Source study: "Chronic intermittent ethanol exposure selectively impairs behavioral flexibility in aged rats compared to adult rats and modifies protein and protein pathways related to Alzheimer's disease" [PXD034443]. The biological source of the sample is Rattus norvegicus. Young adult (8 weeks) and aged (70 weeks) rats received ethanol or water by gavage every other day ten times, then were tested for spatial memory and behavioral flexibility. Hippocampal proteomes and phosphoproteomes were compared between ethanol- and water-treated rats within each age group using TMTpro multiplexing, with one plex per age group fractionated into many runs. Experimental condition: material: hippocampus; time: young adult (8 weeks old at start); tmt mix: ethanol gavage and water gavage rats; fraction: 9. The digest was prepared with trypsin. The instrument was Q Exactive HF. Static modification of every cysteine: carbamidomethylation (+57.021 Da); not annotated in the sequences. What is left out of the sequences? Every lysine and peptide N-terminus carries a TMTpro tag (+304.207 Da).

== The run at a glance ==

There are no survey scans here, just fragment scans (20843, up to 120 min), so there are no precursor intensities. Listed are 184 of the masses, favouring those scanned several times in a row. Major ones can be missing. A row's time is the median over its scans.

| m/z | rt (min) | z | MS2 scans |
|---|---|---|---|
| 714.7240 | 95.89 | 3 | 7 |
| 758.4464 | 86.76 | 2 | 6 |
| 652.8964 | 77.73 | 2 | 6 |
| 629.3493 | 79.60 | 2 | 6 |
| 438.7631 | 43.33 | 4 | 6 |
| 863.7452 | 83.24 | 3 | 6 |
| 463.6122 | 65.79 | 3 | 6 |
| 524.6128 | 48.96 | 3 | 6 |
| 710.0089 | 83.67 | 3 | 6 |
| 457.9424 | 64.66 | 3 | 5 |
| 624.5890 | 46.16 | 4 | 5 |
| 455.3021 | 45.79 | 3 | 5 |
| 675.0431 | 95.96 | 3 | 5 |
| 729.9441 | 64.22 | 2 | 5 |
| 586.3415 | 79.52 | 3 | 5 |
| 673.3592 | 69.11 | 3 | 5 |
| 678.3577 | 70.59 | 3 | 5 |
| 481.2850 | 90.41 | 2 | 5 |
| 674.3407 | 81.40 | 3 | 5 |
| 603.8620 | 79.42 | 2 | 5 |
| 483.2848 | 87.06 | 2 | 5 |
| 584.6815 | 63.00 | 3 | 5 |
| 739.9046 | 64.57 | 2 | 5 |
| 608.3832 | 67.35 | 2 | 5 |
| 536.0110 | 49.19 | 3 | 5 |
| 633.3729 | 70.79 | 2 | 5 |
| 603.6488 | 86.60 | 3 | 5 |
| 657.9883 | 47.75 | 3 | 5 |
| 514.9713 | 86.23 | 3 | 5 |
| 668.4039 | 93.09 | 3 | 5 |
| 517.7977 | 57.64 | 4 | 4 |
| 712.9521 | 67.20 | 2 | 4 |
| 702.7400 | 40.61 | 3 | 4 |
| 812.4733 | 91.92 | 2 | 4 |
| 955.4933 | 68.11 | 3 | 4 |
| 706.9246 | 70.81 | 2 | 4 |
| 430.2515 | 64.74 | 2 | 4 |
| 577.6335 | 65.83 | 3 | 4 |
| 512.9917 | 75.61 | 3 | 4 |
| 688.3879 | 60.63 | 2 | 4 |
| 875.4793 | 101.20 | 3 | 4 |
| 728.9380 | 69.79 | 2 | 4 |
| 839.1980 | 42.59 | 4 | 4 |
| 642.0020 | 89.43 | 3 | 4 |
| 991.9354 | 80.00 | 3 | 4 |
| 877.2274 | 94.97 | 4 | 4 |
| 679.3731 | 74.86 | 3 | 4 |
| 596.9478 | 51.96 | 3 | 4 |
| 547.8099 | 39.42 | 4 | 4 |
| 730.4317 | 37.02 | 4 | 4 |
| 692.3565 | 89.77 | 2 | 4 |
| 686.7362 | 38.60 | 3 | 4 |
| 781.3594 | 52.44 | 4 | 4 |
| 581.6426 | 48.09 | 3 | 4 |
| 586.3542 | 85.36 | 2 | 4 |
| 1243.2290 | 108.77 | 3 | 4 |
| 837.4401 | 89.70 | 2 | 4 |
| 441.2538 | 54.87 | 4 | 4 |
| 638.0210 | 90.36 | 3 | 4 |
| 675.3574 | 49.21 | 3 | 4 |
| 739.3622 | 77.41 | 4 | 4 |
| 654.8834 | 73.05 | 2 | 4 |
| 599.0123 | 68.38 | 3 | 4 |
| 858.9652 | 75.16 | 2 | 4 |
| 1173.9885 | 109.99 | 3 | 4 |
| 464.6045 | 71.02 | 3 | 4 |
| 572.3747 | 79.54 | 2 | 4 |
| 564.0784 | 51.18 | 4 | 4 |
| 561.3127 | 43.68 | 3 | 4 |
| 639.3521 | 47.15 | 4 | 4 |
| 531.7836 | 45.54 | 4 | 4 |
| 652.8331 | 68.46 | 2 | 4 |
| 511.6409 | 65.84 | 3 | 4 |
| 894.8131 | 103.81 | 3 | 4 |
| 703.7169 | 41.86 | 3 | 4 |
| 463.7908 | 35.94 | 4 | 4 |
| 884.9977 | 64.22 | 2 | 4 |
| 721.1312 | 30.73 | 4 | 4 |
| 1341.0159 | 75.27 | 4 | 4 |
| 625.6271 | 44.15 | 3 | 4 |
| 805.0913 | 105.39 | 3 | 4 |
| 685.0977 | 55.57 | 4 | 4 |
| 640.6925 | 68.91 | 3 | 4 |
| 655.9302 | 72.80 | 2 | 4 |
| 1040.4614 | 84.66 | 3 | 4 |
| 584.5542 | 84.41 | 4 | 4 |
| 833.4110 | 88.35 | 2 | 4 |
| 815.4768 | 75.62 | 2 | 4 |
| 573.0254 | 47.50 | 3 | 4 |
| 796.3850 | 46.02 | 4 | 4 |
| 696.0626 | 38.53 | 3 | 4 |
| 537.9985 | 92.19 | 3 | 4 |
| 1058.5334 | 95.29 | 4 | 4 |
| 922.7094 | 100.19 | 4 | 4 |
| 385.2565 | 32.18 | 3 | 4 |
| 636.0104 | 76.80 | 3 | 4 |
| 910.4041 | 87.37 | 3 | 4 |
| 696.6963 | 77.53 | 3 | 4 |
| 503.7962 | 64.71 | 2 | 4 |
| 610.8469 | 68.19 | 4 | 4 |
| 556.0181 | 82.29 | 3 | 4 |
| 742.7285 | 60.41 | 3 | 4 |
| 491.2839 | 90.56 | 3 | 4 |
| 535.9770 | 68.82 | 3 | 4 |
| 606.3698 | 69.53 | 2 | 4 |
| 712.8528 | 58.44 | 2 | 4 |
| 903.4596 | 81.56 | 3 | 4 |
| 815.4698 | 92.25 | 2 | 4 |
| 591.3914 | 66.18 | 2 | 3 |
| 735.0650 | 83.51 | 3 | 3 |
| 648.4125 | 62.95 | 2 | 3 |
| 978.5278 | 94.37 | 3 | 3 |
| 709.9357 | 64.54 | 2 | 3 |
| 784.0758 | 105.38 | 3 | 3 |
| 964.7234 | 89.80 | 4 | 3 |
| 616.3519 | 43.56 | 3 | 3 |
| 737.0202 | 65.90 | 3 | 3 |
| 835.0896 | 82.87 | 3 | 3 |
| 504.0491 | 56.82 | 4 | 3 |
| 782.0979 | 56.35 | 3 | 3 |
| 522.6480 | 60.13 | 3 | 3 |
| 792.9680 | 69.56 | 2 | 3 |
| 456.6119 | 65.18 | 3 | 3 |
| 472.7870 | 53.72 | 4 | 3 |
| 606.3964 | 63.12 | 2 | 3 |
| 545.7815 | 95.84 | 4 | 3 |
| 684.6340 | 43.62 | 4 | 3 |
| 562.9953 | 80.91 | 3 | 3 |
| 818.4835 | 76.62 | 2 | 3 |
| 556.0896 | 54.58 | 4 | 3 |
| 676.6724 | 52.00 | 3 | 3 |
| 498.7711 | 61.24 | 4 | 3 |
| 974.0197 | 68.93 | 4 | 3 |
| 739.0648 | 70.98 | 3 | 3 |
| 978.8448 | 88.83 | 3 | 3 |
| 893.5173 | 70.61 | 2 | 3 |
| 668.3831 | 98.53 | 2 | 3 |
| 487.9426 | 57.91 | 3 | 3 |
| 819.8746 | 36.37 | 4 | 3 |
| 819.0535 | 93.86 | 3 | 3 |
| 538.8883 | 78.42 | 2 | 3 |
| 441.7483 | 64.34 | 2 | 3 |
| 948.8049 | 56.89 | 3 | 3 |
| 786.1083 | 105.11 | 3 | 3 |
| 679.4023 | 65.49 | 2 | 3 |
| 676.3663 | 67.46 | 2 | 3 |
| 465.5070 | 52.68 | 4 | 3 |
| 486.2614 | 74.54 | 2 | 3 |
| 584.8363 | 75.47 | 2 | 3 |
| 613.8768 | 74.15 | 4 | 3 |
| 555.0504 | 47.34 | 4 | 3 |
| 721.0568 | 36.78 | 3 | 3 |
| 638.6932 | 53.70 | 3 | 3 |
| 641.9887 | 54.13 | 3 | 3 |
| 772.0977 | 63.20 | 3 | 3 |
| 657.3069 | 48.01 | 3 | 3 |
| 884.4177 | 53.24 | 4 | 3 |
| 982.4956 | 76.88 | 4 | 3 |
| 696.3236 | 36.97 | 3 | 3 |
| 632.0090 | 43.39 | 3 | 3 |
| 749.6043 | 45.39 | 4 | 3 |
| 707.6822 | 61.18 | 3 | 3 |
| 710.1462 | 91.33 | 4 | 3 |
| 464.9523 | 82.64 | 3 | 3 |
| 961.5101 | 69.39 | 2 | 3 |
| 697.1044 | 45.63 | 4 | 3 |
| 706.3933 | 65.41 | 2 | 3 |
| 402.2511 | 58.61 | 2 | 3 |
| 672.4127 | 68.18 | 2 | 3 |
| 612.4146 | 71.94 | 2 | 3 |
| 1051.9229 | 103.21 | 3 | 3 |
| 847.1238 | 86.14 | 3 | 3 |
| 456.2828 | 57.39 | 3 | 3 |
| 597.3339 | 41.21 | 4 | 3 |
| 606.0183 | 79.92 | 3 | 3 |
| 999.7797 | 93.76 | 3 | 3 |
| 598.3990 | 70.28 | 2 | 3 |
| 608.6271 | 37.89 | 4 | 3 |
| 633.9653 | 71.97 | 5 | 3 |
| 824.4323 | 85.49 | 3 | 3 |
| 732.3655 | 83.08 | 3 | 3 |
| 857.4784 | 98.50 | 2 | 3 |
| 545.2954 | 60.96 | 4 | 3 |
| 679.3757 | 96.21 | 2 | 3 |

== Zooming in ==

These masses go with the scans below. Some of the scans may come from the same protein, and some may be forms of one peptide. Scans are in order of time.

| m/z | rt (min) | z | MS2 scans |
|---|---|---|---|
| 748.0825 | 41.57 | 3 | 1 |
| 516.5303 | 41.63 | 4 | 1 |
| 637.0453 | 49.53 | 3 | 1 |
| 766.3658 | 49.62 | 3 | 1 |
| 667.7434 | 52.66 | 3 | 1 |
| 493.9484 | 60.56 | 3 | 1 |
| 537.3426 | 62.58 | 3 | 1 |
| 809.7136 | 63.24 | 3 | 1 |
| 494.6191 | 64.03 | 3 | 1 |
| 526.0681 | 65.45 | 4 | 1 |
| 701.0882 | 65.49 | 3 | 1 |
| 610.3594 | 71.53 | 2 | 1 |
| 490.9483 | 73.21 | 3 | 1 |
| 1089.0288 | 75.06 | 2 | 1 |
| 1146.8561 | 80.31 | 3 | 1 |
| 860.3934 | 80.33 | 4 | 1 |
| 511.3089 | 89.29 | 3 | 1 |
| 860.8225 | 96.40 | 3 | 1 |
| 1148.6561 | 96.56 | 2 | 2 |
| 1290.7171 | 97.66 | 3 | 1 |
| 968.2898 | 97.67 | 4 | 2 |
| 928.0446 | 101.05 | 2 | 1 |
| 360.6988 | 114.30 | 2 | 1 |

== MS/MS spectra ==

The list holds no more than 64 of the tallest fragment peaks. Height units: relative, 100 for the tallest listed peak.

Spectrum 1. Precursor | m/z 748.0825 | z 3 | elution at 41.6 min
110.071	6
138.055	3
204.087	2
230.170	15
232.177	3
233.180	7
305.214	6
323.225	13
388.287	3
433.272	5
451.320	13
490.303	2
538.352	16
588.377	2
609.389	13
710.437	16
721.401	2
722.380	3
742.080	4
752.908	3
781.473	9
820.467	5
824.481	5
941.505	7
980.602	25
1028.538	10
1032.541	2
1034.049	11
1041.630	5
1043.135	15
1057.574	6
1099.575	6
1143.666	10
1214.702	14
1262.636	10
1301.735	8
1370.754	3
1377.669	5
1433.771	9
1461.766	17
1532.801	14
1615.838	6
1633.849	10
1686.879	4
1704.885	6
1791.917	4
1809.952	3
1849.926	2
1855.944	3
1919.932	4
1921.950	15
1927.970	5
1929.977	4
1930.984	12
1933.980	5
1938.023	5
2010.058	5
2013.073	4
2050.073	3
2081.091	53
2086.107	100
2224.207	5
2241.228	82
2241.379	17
Sequence: QKDYASCATASK
Certainty: almost certain
Other contenders: none
From: Slit homolog 3 protein (Slit3, O88280)
Peak labels: y1 (451.32), y2 (538.35), y3 (609.39), y4 (710.44), y5 (781.47), y6 (941.51), y7 (1028.54), y8 (1099.58), y9 (1262.64), y10 (1377.67), y11 (1809.95), b1 (433.27), b3 (980.60), b4 (1143.67), b5 (1214.70), b6 (1301.74), b7 (1461.77), b8 (1532.80), b9 (1633.85), b10 (1704.89), b11 (1791.92), b7-H2O++ (722.38), b9-H2O (1615.84), b10-H2O (1686.88), a7 (1433.77), parent-H2O+++ (742.08), tag ion (305.21)

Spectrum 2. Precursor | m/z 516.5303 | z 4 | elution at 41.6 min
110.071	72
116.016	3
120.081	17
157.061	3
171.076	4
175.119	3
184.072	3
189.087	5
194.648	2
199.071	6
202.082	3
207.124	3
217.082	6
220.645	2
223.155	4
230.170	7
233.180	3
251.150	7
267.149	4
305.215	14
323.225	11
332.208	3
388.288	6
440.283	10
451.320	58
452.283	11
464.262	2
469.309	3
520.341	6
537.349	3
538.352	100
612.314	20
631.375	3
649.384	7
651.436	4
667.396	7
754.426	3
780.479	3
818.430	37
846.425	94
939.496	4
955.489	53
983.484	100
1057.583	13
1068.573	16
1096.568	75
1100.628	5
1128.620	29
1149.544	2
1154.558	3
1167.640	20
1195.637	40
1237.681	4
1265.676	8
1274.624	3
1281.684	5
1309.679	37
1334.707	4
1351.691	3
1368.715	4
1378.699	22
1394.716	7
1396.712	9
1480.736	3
Sequence: FCPHHLVNSESK
Certainty: almost certain
Other contenders: none
From: DDB1- and CUL4-associated factor 8 (Dcaf8, Q5U2M6)
Peak labels: y1 (451.32), y2 (538.35), y3 (667.40), y4 (754.43), b1 (452.28), b2 (612.31), b4 (846.43), b5 (983.48), b6 (1096.57), b7 (1195.64), b8 (1309.68), b9 (1396.71), y2-H2O (520.34), y3-H2O (649.38), b9-H2O (1378.70), a4 (818.43), a5 (955.49), a6 (1068.57), a7 (1167.64), a8 (1281.68), a9 (1368.72), int NS-H2O (184.07), int SE-CO (189.09), int SE-H2O (199.07), int NS (202.08), int SE (217.08), int HL-CO (223.16), int HL (251.15), int HLVN (464.26), immonium H (110.07), immonium F (120.08), tag ion (305.22)

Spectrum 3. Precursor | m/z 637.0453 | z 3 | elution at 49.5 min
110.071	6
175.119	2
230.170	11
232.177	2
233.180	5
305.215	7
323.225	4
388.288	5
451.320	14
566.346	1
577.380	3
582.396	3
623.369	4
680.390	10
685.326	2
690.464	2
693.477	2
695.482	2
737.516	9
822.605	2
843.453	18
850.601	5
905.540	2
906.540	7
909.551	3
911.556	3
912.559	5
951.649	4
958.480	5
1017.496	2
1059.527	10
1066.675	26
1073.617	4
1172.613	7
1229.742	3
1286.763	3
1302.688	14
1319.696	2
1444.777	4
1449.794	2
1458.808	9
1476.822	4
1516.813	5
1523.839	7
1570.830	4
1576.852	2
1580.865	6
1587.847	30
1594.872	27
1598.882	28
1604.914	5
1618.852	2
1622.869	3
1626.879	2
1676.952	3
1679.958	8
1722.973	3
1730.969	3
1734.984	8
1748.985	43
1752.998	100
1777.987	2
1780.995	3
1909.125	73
Sequence: KITDYGGDK
Certainty: almost certain
Other contenders: none
From: U5 small nuclear ribonucleoprotein 200 kDa helicase (Snrnp200, F1LNJ2)
Peak labels: y1 (451.32), y2 (566.35), y3 (623.37), y4 (680.39), y5 (843.45), y6 (958.48), y7 (1059.53), y8 (1172.61), b1 (737.52), b2 (850.60), b3 (951.65), b4 (1066.68), b5 (1229.74), b6 (1286.76), b8 (1458.81), a2 (822.61), parent (1909.13), tag ion (305.22)

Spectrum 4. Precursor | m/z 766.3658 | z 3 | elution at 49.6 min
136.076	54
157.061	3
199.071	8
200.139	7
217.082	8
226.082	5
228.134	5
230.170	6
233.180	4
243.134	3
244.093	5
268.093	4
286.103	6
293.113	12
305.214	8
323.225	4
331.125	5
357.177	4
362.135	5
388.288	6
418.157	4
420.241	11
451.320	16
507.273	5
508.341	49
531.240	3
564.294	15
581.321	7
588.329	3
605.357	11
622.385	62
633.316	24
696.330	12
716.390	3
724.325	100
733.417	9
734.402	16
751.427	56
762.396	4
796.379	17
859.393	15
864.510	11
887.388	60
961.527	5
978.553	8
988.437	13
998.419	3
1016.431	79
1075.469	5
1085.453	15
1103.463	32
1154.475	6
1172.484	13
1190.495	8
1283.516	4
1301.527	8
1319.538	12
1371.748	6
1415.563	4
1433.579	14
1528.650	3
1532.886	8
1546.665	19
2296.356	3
Sequence: DSGCYESSENLENGK
Certainty: almost certain
Other contenders: none
From: SAM and SH3 domain containing 1 (Sash1, A0A8I6GLI1)
Peak labels: y1 (451.32), y2 (508.34), y3 (622.39), y4 (751.43), y5 (864.51), y6 (978.55), b1 (420.24), b2 (507.27), b3 (564.29), b4 (724.33), b5 (887.39), b6 (1016.43), b7 (1103.46), b8 (1190.50), b9 (1319.54), b10 (1433.58), b11 (1546.67), y3-NH3 (605.36), y4-H2O (733.42), y4-NH3 (734.40), y6-NH3 (961.53), b6-H2O (998.42), b7-H2O (1085.45), b8-H2O (1172.48), b9-H2O (1301.53), b10-H2O (1415.56), b11-H2O (1528.65), a4 (696.33), a5 (859.39), a6 (988.44), a7 (1075.47), int ES-H2O (199.07), int NL-CO (200.14), int ES (217.08), int EN-H2O (226.08), int NL (228.13), int LE (243.13), int EN (244.09), int YE (293.11), int SEN (331.13), int ENL (357.18), int SSEN (418.16), immonium Y (136.08), tag ion (305.21)

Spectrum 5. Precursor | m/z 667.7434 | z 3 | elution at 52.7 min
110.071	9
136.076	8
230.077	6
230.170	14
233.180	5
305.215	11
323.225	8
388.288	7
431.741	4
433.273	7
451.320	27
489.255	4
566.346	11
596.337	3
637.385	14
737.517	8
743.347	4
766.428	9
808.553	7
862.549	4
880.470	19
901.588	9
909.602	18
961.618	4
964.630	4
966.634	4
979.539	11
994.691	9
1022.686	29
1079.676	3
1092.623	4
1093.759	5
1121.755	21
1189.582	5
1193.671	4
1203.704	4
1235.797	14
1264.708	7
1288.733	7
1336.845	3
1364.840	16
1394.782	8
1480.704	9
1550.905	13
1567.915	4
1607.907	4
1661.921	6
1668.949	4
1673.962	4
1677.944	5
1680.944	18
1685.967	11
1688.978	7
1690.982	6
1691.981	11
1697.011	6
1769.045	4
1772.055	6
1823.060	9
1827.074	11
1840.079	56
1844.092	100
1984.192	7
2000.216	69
Sequence: KATLVNEADK
Certainty: almost certain
Other contenders: none
From: Aminopeptidase N (Anpep, P15684)
Peak labels: y1 (451.32), y2 (566.35), y3 (637.39), y4 (766.43), y5 (880.47), y6 (979.54), y7 (1092.62), y8 (1193.67), y9 (1264.71), b1 (737.52), b2 (808.55), b3 (909.60), b4 (1022.69), b5 (1121.76), b6 (1235.80), b7 (1364.84), b9 (1550.91), a4 (994.69), a5 (1093.76), a7 (1336.85), tag ion (305.22)

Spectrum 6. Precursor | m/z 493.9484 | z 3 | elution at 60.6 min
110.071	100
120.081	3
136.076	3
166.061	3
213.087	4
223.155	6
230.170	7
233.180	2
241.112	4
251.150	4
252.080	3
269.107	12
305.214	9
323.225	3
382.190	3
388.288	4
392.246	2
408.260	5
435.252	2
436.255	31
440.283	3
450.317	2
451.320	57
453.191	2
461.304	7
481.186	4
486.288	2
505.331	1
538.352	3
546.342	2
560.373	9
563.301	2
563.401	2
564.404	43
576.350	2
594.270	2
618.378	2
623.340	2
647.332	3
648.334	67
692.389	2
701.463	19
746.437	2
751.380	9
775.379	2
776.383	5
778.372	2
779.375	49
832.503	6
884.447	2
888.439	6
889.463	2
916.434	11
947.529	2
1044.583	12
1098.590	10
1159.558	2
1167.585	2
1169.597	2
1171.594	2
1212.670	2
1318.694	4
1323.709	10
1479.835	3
Sequence: MPDMHIK
Certainty: almost certain
Other contenders: none
From: AHNAK nucleoprotein (Ahnak, A0ABK0LFP9)
Peak labels: y1 (451.32), y2 (564.40), y3 (701.46), y4 (832.50), y5 (947.53), y6 (1044.58), b1 (436.26), b3 (648.33), b4 (779.38), b5 (916.43), a1 (408.26), a4 (751.38), a5 (888.44), parent (1479.84), int PD (213.09), int HI-CO (223.16), int MH-CO (241.11), int HI (251.15), int MH (269.11), int MHI (382.19), int PDMH (481.19), int PDMHI (594.27), immonium H (110.07), tag ion (305.21)

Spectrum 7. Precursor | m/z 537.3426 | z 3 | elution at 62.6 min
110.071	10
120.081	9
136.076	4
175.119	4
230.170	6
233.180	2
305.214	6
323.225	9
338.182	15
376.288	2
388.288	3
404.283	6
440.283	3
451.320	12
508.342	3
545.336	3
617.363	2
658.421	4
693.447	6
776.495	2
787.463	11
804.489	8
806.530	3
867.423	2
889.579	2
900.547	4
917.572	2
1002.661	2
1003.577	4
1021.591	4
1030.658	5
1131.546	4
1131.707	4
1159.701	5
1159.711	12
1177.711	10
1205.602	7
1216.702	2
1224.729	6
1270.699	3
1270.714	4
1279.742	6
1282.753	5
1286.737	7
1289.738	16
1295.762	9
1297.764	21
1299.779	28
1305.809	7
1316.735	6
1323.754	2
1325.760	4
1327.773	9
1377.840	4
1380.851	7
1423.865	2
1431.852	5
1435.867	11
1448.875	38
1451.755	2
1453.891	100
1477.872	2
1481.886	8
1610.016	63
Sequence: TRLEILEK
Certainty: highly likely
Other contenders: none
From: Spartin (Spart, E9PT90)
Peak labels: y1 (451.32), y3 (693.45), y4 (806.53), b4 (804.49), b5 (917.57), b6 (1030.66), b7 (1159.70), b2-NH3 (545.34), b3-NH3 (658.42), b4-NH3 (787.46), b5-NH3 (900.55), a4 (776.50), a5 (889.58), a6 (1002.66), a7 (1131.71), parent (1610.02), tag ion (305.21)

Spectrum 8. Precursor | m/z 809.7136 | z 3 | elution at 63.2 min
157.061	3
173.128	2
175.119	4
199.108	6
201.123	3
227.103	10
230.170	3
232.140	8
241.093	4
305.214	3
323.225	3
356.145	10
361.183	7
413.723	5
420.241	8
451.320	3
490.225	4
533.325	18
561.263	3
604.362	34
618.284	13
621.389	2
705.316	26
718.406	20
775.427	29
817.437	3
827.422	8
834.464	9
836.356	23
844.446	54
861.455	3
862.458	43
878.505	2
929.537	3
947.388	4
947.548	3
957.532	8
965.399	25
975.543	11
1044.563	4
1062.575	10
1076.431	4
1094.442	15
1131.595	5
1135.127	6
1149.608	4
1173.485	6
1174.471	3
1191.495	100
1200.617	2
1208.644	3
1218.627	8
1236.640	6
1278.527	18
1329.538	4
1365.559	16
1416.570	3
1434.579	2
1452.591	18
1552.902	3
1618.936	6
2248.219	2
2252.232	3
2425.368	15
Sequence: DLANGSLSSSPEEMSGAEEGR
Certainty: almost certain
Other contenders: none
From: DDB1- and CUL4-associated factor 8 (Dcaf8, Q5U2M6)
Peak labels: y1 (175.12), y2 (232.14), y3 (361.18), y4 (490.23), y5 (561.26), y6 (618.28), y7 (705.32), y8 (836.36), y9 (965.40), y10 (1094.44), y11 (1191.50), y12 (1278.53), y13 (1365.56), y14 (1452.59), b1 (420.24), b2 (533.33), b3 (604.36), b4 (718.41), b5 (775.43), b6 (862.46), b7 (975.54), b8 (1062.58), b9 (1149.61), b10 (1236.64), y9-H2O (947.39), y10-H2O (1076.43), y11-H2O (1173.49), y11-NH3 (1174.47), y14-H2O (1434.58), b6-H2O (844.45), b7-H2O (957.53), b8-H2O (1044.56), b9-H2O (1131.60), b10-H2O (1218.63), a6 (834.46), a7 (947.55), a10 (1208.64), int SL-CO (173.13), int PE-CO (199.11), int SL (201.12), int PE (227.10), int PEE (356.15), tag ion (305.21)

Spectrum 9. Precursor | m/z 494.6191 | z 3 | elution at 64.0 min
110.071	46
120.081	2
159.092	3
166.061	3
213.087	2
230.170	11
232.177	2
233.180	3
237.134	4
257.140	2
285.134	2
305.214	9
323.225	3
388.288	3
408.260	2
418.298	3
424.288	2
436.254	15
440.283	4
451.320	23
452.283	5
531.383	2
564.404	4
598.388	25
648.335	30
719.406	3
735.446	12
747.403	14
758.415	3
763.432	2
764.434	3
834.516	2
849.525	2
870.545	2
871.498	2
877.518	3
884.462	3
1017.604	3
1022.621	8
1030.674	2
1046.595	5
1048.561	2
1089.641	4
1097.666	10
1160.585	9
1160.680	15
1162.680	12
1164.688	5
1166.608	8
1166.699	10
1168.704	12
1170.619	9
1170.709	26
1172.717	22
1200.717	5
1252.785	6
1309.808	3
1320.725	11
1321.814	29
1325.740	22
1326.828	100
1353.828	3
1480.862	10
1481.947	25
Sequence: MPDVHFK
Certainty: almost certain
Other contenders: none
From: AHNAK nucleoprotein (Ahnak, A0ABK0LFP9)
Peak labels: y1 (451.32), y2 (598.39), y3 (735.45), y4 (834.52), y6 (1046.60), b1 (436.25), b3 (648.34), b4 (747.40), b5 (884.46), a1 (408.26), a4 (719.41), immonium H (110.07), immonium F (120.08), tag ion (305.21)

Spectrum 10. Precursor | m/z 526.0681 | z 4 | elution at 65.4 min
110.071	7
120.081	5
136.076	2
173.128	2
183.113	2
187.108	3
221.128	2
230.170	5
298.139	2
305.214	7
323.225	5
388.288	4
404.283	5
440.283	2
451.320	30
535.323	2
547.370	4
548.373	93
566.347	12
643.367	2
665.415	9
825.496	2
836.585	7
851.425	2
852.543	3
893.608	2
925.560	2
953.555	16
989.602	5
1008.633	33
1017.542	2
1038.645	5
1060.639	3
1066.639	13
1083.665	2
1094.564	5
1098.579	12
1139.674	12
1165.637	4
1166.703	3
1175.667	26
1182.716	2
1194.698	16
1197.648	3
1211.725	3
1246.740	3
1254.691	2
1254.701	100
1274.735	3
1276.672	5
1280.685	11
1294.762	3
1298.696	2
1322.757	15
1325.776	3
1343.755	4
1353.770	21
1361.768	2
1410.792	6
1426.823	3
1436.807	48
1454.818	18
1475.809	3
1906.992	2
Sequence: VKGDMDVTVPK
Certainty: highly likely
Other contenders: VKGDMDISVPK [less likely]
The evidence is split between these peptides.
From: AHNAK nucleoprotein (Ahnak, A0ABK0LFP9)
Peak labels for the first candidate: y1 (451.32), y2 (548.37), b1 (404.28), b2 (836.59), b3 (893.61), b4 (1008.63), b5 (1139.67), b6 (1254.70), b7 (1353.77), b8 (1454.82), b8-H2O (1436.81), a7 (1325.78), a8 (1426.82), tag ion (305.21)

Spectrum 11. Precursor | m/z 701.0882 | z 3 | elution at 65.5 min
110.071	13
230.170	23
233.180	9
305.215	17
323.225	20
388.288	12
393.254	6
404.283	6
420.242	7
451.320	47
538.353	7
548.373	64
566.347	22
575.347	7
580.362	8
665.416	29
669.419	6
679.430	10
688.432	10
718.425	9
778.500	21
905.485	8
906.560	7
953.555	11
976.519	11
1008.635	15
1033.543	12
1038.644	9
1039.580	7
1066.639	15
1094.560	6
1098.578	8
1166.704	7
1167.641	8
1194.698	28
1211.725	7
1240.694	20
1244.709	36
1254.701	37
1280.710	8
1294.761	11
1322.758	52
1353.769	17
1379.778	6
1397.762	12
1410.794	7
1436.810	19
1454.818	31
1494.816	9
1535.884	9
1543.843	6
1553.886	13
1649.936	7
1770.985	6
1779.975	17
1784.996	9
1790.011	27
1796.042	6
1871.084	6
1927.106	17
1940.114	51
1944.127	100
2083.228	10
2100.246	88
Same neutral mass as scan 10, at another charge and at about the same time. Shared peaks include scan 10's b1, b4, b6, b7, b8, y1 and y2.
Sequence: VKGDMDVTVPK
Certainty: almost certain
Other contenders: none
From: AHNAK nucleoprotein (Ahnak, A0ABK0LFP9)
Peak labels: y1 (451.32), y2 (548.37), b1 (404.28), b4 (1008.64), b6 (1254.70), b7 (1353.77), b8 (1454.82), b9 (1553.89), b8-H2O (1436.81), b9-H2O (1535.88), tag ion (305.22)

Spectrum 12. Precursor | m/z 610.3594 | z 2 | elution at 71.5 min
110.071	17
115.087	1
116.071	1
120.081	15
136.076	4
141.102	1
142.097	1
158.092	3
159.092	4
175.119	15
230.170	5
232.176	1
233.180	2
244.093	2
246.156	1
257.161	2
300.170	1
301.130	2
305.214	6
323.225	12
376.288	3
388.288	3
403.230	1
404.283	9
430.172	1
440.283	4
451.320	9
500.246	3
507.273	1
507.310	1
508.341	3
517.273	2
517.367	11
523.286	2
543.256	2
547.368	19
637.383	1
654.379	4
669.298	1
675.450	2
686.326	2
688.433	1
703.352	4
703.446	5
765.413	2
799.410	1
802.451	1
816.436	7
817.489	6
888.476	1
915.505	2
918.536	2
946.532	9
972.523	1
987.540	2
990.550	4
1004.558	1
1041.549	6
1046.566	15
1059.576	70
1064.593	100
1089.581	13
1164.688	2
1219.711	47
Sequence: VLWNEVR
Certainty: almost certain
Other contenders: none
From: Centrosomal protein of 97 kDa (Cep97, D4AC95)
Peak labels: y1 (175.12), y3 (403.23), y4 (517.27), y5 (703.35), y6 (816.44), b1 (404.28), b2 (517.37), b3 (703.45), b4 (817.49), b5 (946.53), y1-NH3 (158.09), y2-NH3 (257.16), y4-NH3 (500.25), y5-NH3 (686.33), y6-NH3 (799.41), a1 (376.29), a3 (675.45), a5 (918.54), parent (1219.71), immonium W (159.09), tag ion (305.21)

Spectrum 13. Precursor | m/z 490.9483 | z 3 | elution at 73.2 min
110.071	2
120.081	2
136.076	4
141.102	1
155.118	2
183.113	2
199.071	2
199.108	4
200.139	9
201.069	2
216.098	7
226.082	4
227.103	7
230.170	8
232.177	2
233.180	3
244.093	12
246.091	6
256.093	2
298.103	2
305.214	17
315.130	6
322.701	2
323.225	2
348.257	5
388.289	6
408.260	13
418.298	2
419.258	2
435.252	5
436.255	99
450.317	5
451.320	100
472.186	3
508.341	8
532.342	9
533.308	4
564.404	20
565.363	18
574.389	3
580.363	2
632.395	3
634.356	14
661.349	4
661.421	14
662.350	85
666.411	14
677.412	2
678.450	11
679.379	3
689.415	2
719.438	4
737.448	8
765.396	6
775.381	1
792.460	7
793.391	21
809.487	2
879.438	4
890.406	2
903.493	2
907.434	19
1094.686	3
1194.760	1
Sequence: MPEMNIK
Certainty: almost certain
Other contenders: none
From: AHNAK nucleoprotein (Ahnak, A0ABK0LFP9)
Peak labels: y1 (451.32), y2 (564.40), y3 (678.45), y4 (809.49), b1 (436.26), b2 (533.31), b3 (662.35), b4 (793.39), b5 (907.43), y3-NH3 (661.42), y4-NH3 (792.46), b4-H2O (775.38), b5-NH3 (890.41), a1 (408.26), a3 (634.36), a4 (765.40), a5 (879.44), int PE-CO (199.11), int PE (227.10), int MN (246.09), int PEMN (472.19), tag ion (305.21)

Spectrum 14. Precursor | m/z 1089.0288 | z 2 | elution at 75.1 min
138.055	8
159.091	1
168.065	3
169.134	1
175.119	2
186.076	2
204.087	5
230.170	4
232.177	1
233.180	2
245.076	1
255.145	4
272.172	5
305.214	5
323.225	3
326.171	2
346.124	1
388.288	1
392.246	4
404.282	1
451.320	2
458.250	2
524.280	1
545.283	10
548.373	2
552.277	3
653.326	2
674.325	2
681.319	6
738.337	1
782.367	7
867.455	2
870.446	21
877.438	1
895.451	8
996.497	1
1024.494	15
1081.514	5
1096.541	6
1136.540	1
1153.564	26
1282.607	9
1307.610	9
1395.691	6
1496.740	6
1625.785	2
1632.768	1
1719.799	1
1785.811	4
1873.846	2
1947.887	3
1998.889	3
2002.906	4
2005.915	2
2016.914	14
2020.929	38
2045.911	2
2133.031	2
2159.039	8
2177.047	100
Sequence: SCETLEGPEPVESWPR
Certainty: almost certain
Other contenders: none
From: SAM and SH3 domain containing 1 (Sash1, A0A8I6GLI1)
Peak labels: y1 (175.12), y2 (272.17), y3 (458.25), y4 (545.28), y5 (674.33), y7 (870.45), y9 (1096.54), y10 (1153.56), y11 (1282.61), y12 (1395.69), y13 (1496.74), y14 (1625.79), y15 (1785.81), b1 (392.25), b2 (552.28), b3 (681.32), b4 (782.37), b5 (895.45), b6 (1024.49), b7 (1081.51), b9 (1307.61), b12 (1632.77), b13 (1719.80), y2-NH3 (255.15), y10-NH3 (1136.54), b5-H2O (877.44), a2 (524.28), a3 (653.33), a5 (867.46), a6 (996.50), parent (2177.05), int EPV (326.17), immonium W (159.09), tag ion (305.21)

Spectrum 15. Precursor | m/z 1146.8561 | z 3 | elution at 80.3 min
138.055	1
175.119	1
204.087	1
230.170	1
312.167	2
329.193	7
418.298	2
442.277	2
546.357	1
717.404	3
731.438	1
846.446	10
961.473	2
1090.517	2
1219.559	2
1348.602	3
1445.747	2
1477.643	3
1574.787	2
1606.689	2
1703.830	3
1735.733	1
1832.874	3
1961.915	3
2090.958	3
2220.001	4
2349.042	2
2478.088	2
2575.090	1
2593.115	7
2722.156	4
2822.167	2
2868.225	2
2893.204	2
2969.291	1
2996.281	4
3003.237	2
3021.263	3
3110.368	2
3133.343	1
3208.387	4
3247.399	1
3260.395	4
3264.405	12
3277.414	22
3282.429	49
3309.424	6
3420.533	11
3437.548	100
Sequence: LQANWNREEEEEEEEEEDEFQIPGR
Certainty: almost certain
Other contenders: none
From: Spartin (Spart, E9PT90)
Peak labels: y1 (175.12), y3 (329.19), y4 (442.28), y6 (717.40), y7 (846.45), y8 (961.47), y9 (1090.52), y10 (1219.56), y11 (1348.60), y12 (1477.64), y13 (1606.69), y14 (1735.73), y22 (2822.17), y23 (2893.20), y24 (3021.26), b1 (418.30), b2 (546.36), b4 (731.44), b9 (1445.75), b10 (1574.79), b11 (1703.83), b12 (1832.87), b13 (1961.92), b14 (2090.96), b15 (2220.00), b16 (2349.04), b17 (2478.09), b18 (2593.12), b19 (2722.16), b22 (3110.37), y3-NH3 (312.17), y24-H2O (3003.24), b18-H2O (2575.09), b24-NH3 (3247.40)

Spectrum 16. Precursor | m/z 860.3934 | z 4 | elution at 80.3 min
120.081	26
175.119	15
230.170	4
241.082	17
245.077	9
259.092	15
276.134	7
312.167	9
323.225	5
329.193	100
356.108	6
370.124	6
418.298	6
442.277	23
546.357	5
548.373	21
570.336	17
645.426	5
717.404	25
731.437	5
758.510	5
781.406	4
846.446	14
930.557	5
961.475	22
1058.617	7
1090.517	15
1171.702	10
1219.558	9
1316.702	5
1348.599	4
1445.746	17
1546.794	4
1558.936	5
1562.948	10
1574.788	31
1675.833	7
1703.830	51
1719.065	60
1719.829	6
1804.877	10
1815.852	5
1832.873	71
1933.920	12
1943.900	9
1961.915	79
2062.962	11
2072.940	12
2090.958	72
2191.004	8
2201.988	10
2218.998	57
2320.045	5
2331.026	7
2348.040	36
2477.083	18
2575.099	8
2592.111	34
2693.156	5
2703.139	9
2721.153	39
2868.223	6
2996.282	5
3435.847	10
Same neutral mass as scan 15, in a different charge state and at about the same time. Shared peaks include that scan's y3, y4, y6, y7, y8, y9, y10 and y11.
Sequence: LQANWNREEEEEEEEEEDEFQIPGR
Certainty: almost certain
Other contenders: none
From: Spartin (Spart, E9PT90)
Peak labels: y1 (175.12), y3 (329.19), y4 (442.28), y5 (570.34), y6 (717.40), y7 (846.45), y8 (961.48), y9 (1090.52), y10 (1219.56), y11 (1348.60), b1 (418.30), b2 (546.36), b4 (731.44), b8 (1316.70), b9 (1445.75), b10 (1574.79), b11 (1703.83), b12 (1832.87), b13 (1961.92), b14 (2090.96), y3-NH3 (312.17), b12-NH3 (1815.85), b13-H2O (1943.90), b14-H2O (2072.94), b15-H2O (2201.99), b16-H2O (2331.03), b18-H2O (2575.10), a10 (1546.79), a11 (1675.83), a12 (1804.88), a13 (1933.92), a14 (2062.96), int EE-H2O (241.08), int ED (245.08), int EE (259.09), int FQ (276.13), immonium F (120.08)
Probable second peptide in the scan: QVLLGDQIPK/2 at m/z 860.04, with y2 (548.37), b3 (645.43), b4 (758.51), b6 (930.56), b7 (1058.62), b8 (1171.70)

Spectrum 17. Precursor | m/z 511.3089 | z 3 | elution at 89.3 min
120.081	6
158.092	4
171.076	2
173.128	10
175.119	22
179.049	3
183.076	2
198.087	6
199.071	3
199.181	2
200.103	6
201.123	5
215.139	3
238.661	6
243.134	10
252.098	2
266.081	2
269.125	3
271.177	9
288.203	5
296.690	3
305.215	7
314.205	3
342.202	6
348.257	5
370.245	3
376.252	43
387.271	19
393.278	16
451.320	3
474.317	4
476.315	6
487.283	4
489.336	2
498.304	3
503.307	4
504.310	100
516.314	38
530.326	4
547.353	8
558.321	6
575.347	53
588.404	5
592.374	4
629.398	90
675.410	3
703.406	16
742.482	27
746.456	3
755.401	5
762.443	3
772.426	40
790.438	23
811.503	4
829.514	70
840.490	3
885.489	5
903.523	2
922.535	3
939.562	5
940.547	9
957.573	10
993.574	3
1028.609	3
Sequence: AQAQSILEVLR
Certainty: almost certain
Other contenders: none
From: Zinc finger ZZ-type and EF-hand domain containing 1 (Zzef1, D3ZG78)
Peak labels: y1 (175.12), y2 (288.20), y3 (387.27), y4 (516.31), y5 (629.40), y6 (742.48), y7 (829.51), y8 (957.57), y9 (1028.61), b1 (376.25), b2 (504.31), b3 (575.35), b4 (703.41), b5 (790.44), b6 (903.52), y1-NH3 (158.09), y2-NH3 (271.18), y3-NH3 (370.25), y4-H2O (498.30), y7-H2O (811.50), y8-H2O (939.56), y8-NH3 (940.55), b2-NH3 (487.28), b3-NH3 (558.32), b5-H2O (772.43), a1 (348.26), a2 (476.32), a3 (547.35), a4 (675.41), a5 (762.44), int SI-CO (173.13), int QA (200.10), int SI (201.12), int LE-CO (215.14), int LE (243.13), int SIL (314.21), int LEV (342.20), tag ion (305.22)

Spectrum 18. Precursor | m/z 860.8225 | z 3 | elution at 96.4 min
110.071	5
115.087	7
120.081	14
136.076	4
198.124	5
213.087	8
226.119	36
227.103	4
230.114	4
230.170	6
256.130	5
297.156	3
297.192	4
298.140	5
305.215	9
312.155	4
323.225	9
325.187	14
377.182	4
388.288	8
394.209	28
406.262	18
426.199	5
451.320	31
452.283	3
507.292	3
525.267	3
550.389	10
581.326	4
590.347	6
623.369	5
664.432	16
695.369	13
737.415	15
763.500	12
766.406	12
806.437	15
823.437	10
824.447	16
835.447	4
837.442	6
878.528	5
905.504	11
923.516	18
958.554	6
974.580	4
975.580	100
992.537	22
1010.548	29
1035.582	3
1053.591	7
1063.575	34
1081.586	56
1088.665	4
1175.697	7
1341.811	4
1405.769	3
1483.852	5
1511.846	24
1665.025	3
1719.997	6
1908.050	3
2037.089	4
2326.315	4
Sequence: TPSFSVSAPQVSIPDVNVK
Certainty: almost certain
Other contenders: none
From: AHNAK nucleoprotein (Ahnak, A0ABK0LFP9)
Peak labels: y1 (451.32), y2 (550.39), y3 (664.43), y4 (763.50), y5 (878.53), y6 (975.58), y7 (1088.67), y8 (1175.70), b1 (406.26), b3 (590.35), b4 (737.42), b5 (824.45), b6 (923.52), b7 (1010.55), b8 (1081.59), b11 (1405.77), y6-NH3 (958.55), b5-H2O (806.44), b6-H2O (905.50), b7-H2O (992.54), b8-H2O (1063.58), a8 (1053.59), int PQ-CO (198.12), int PD (213.09), int PQ (226.12), int SAP (256.13), int APQ (297.16), int PDV (312.16), int PQV (325.19), int PDVN (426.20), int PDVNV (525.27), immonium F (120.08), tag ion (305.22)

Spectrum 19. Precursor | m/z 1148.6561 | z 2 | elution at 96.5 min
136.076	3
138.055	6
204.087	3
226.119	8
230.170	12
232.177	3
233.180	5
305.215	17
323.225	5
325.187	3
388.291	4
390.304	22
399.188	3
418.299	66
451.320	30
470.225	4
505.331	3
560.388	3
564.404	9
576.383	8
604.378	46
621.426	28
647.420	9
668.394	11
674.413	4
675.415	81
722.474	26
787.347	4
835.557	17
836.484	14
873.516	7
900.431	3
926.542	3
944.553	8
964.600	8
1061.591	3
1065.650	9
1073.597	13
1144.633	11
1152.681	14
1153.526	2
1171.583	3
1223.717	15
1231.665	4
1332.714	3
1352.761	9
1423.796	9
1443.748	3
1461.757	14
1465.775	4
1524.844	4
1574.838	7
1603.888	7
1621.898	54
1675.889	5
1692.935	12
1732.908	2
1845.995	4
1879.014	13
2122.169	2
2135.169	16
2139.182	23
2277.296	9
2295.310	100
Sequence: IWAPTAEASTELTGLK
Certainty: almost certain
Other contenders: none
From: DDB1- and CUL4-associated factor 8 (Dcaf8, Q5U2M6)
Peak labels: y1 (451.32), y2 (564.40), y3 (621.43), y4 (722.47), y5 (835.56), y6 (964.60), y7 (1065.65), y8 (1152.68), y9 (1223.72), y10 (1352.76), y11 (1423.80), y12 (1524.84), y13 (1621.90), y14 (1692.94), y15 (1879.01), b1 (418.30), b2 (604.38), b3 (675.42), b5 (873.52), b6 (944.55), b7 (1073.60), b8 (1144.63), b9 (1231.67), b10 (1332.71), b11 (1461.76), b12 (1574.84), b13 (1675.89), b14 (1732.91), b15 (1846.00), y13-H2O (1603.89), b6-H2O (926.54), b11-H2O (1443.75), a1 (390.30), a2 (576.38), a3 (647.42), int PTAE (399.19), int PTAEA (470.23), tag ion (305.22)

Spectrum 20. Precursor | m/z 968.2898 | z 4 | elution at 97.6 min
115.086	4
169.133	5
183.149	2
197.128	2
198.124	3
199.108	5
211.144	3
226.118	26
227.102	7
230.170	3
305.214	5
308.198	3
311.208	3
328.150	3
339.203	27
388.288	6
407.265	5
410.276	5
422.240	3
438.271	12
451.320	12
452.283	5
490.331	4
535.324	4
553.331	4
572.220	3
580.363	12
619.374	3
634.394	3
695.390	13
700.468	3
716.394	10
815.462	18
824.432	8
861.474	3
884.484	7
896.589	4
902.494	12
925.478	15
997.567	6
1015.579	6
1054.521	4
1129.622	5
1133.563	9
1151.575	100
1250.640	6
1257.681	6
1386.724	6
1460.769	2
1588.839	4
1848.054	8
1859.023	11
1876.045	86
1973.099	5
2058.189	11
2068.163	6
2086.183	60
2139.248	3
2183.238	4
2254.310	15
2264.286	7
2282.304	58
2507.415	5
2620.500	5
Sequence: FTYVSLNQEGKPLPVPQLVPETEDEK
Certainty: almost certain
Other contenders: none
From: Cytosolic acyl coenzyme A thioester hydrolase (Acot7, Q64559)
Peak labels: y1 (451.32), y2 (580.36), y3 (695.39), y4 (824.43), y5 (925.48), y6 (1054.52), y7 (1151.58), y8 (1250.64), y11 (1588.84), b1 (452.28), b2 (553.33), b3 (716.39), b4 (815.46), b5 (902.49), b6 (1015.58), b7 (1129.62), b8 (1257.68), b9 (1386.72), b11 (1876.05), b12 (1973.10), b13 (2086.18), b14 (2183.24), b15 (2282.30), b17 (2507.42), b18 (2620.50), y7-H2O (1133.56), b2-H2O (535.32), b5-H2O (884.48), b6-H2O (997.57), b11-NH3 (1859.02), b13-H2O (2068.16), b15-H2O (2264.29), a11 (1848.05), a13 (2058.19), a15 (2254.31), int PV-CO (169.13), int PL-CO (183.15), int PV (197.13), int PQ-CO (198.12), int PE-CO (199.11), int PL (211.14), int PQ (226.12), int PE (227.10), int PLP (308.20), int PET (328.15), int PQL (339.20), int PLPV (407.27), int PVPQ (422.24), int VPQL (438.27), int GK (490.33), int PETED (572.22), int EGK (619.37), int PVPQLV (634.39), int GKPL (700.47), tag ion (305.21)

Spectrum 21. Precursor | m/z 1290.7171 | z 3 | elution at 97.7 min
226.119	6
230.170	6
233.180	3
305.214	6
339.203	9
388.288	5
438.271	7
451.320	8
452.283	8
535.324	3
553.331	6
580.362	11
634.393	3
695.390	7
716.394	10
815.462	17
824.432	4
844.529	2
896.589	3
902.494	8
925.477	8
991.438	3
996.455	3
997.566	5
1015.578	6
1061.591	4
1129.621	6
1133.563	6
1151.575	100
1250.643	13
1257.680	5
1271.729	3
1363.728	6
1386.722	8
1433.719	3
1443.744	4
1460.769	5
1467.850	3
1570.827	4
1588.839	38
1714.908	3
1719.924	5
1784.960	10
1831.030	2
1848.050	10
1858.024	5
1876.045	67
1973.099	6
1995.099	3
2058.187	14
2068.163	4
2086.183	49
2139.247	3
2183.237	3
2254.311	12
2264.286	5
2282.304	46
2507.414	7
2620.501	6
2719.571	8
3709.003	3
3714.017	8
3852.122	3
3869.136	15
The same neutral mass as scan 20, at another charge and at about the same time. Shared peaks include that scan's y1, y2, y3, y4, y5, y7, y8 and y11.
Sequence: FTYVSLNQEGKPLPVPQLVPETEDEK
Certainty: almost certain
Other contenders: none
From: Cytosolic acyl coenzyme A thioester hydrolase (Acot7, Q64559)
Peak labels: y1 (451.32), y2 (580.36), y3 (695.39), y4 (824.43), y5 (925.48), y7 (1151.58), y8 (1250.64), y9 (1363.73), y11 (1588.84), y13 (1784.96), y15 (1995.10), b1 (452.28), b2 (553.33), b3 (716.39), b4 (815.46), b5 (902.49), b6 (1015.58), b7 (1129.62), b8 (1257.68), b9 (1386.72), b10 (1443.74), b11 (1876.05), b12 (1973.10), b13 (2086.18), b14 (2183.24), b15 (2282.30), b17 (2507.41), b18 (2620.50), b19 (2719.57), y7-H2O (1133.56), y11-H2O (1570.83), b2-H2O (535.32), b6-H2O (997.57), b11-H2O (1858.02), b13-H2O (2068.16), b15-H2O (2264.29), a11 (1848.05), a13 (2058.19), a15 (2254.31), int PQ (226.12), int PQL (339.20), int VPQL (438.27), int PVPQLV (634.39), tag ion (305.21)

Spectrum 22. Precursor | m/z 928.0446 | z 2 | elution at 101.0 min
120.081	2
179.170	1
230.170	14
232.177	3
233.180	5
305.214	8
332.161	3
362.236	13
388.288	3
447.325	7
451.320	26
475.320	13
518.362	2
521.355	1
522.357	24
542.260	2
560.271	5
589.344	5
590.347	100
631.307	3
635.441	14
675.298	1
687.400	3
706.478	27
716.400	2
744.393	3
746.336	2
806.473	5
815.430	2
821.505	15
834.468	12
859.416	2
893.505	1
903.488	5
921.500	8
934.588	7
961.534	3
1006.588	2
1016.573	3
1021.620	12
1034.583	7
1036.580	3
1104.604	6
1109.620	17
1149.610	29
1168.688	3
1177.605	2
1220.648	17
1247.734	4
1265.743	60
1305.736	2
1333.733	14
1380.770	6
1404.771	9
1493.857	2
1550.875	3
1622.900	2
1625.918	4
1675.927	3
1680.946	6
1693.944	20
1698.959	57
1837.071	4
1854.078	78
Sequence: GIDPFSLDALAK
Certainty: almost certain
Other contenders: none
From: T-complex protein 1 subunit zeta (Cct6a, F7ELS2)
Peak labels: y1 (451.32), y2 (522.36), y3 (635.44), y4 (706.48), y5 (821.51), y6 (934.59), y7 (1021.62), y8 (1168.69), y9 (1265.74), y10 (1380.77), y11 (1493.86), b1 (362.24), b2 (475.32), b3 (590.35), b4 (687.40), b5 (834.47), b6 (921.50), b7 (1034.58), b8 (1149.61), b9 (1220.65), b10 (1333.73), b11 (1404.77), y9-H2O (1247.73), b6-H2O (903.49), b7-H2O (1016.57), a2 (447.33), a5 (806.47), a6 (893.51), a7 (1006.59), a10 (1305.74), int PFS (332.16), int PFSLD (560.27), int PFSLDA (631.31), immonium F (120.08), tag ion (305.21)

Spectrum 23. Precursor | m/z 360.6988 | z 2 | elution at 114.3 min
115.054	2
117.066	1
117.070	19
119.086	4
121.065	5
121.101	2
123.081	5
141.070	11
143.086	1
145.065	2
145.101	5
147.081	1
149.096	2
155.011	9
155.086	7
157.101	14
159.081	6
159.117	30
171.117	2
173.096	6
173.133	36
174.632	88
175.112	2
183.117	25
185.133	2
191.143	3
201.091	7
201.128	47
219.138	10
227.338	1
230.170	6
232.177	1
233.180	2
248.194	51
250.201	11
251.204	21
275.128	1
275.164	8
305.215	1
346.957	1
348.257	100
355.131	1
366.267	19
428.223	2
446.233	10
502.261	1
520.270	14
Sequence: no reliable match

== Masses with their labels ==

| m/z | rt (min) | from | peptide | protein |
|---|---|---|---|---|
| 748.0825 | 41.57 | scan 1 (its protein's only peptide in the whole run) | QKDYASCATASK | Slit3 (rests on one peptide) |
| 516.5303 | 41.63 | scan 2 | FCPHHLVNSESK | Dcaf8 |
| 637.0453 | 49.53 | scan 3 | KITDYGGDK | Snrnp200 |
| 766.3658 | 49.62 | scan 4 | DSGCYESSENLENGK | Sash1 |
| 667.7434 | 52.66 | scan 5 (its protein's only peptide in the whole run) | KATLVNEADK | Anpep (rests on one peptide) |
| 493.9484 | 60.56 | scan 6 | MPDMHIK | Ahnak |
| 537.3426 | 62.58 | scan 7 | TRLEILEK | Spart |
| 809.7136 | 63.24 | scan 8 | DLANGSLSSSPEEMSGAEEGR | Dcaf8 |
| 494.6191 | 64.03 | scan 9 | MPDVHFK | Ahnak |
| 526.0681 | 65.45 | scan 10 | VKGDMDVTVPK | Ahnak |
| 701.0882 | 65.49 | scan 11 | VKGDMDVTVPK | Ahnak |
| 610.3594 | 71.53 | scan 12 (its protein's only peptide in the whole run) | VLWNEVR | Cep97 (rests on one peptide) |
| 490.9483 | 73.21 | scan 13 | MPEMNIK | Ahnak |
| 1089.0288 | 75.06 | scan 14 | SCETLEGPEPVESWPR | Sash1 |
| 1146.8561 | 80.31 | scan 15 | LQANWNREEEEEEEEEEDEFQIPGR | Spart |
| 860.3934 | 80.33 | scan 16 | LQANWNREEEEEEEEEEDEFQIPGR | Spart |
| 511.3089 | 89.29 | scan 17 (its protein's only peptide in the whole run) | AQAQSILEVLR | Zzef1 (rests on one peptide) |
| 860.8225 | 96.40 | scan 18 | TPSFSVSAPQVSIPDVNVK | Ahnak |
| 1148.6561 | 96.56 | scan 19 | IWAPTAEASTELTGLK | Dcaf8 |
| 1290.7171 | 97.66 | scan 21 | FTYVSLNQEGKPLPVPQLVPETEDEK | Acot7 |
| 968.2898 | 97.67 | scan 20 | FTYVSLNQEGKPLPVPQLVPETEDEK | Acot7 |
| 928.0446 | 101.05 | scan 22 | GIDPFSLDALAK | Cct6a |
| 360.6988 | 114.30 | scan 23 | unknown | - |

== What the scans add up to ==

- Scans 2, 8 and 19: 3 peptides of DDB1- and CUL4-associated factor 8 (Dcaf8, Q5U2M6). These scans cover residues 13-33, 370-381 and 498-513 of its 591 residues.
- Scans 4 and 14: 2 peptides of SAM and SH3 domain containing 1 (Sash1, A0A8I6GLI1). These scans cover residues 883-897 and 979-994 of its 1397 residues.
- Scans 6, 9, 10, 11, 13 and 18: 5 peptides of AHNAK nucleoprotein (Ahnak, A0ABK0LFP9). These scans cover residues 966-972, 2011-2021, 4177-4183, 4237-4243 and 4986-5004 of its 5678 residues.
- Scans 7, 15 and 16: 2 peptides of Spartin (Spart, E9PT90). These scans cover residues 98-105 and 340-364 of its 682 residues.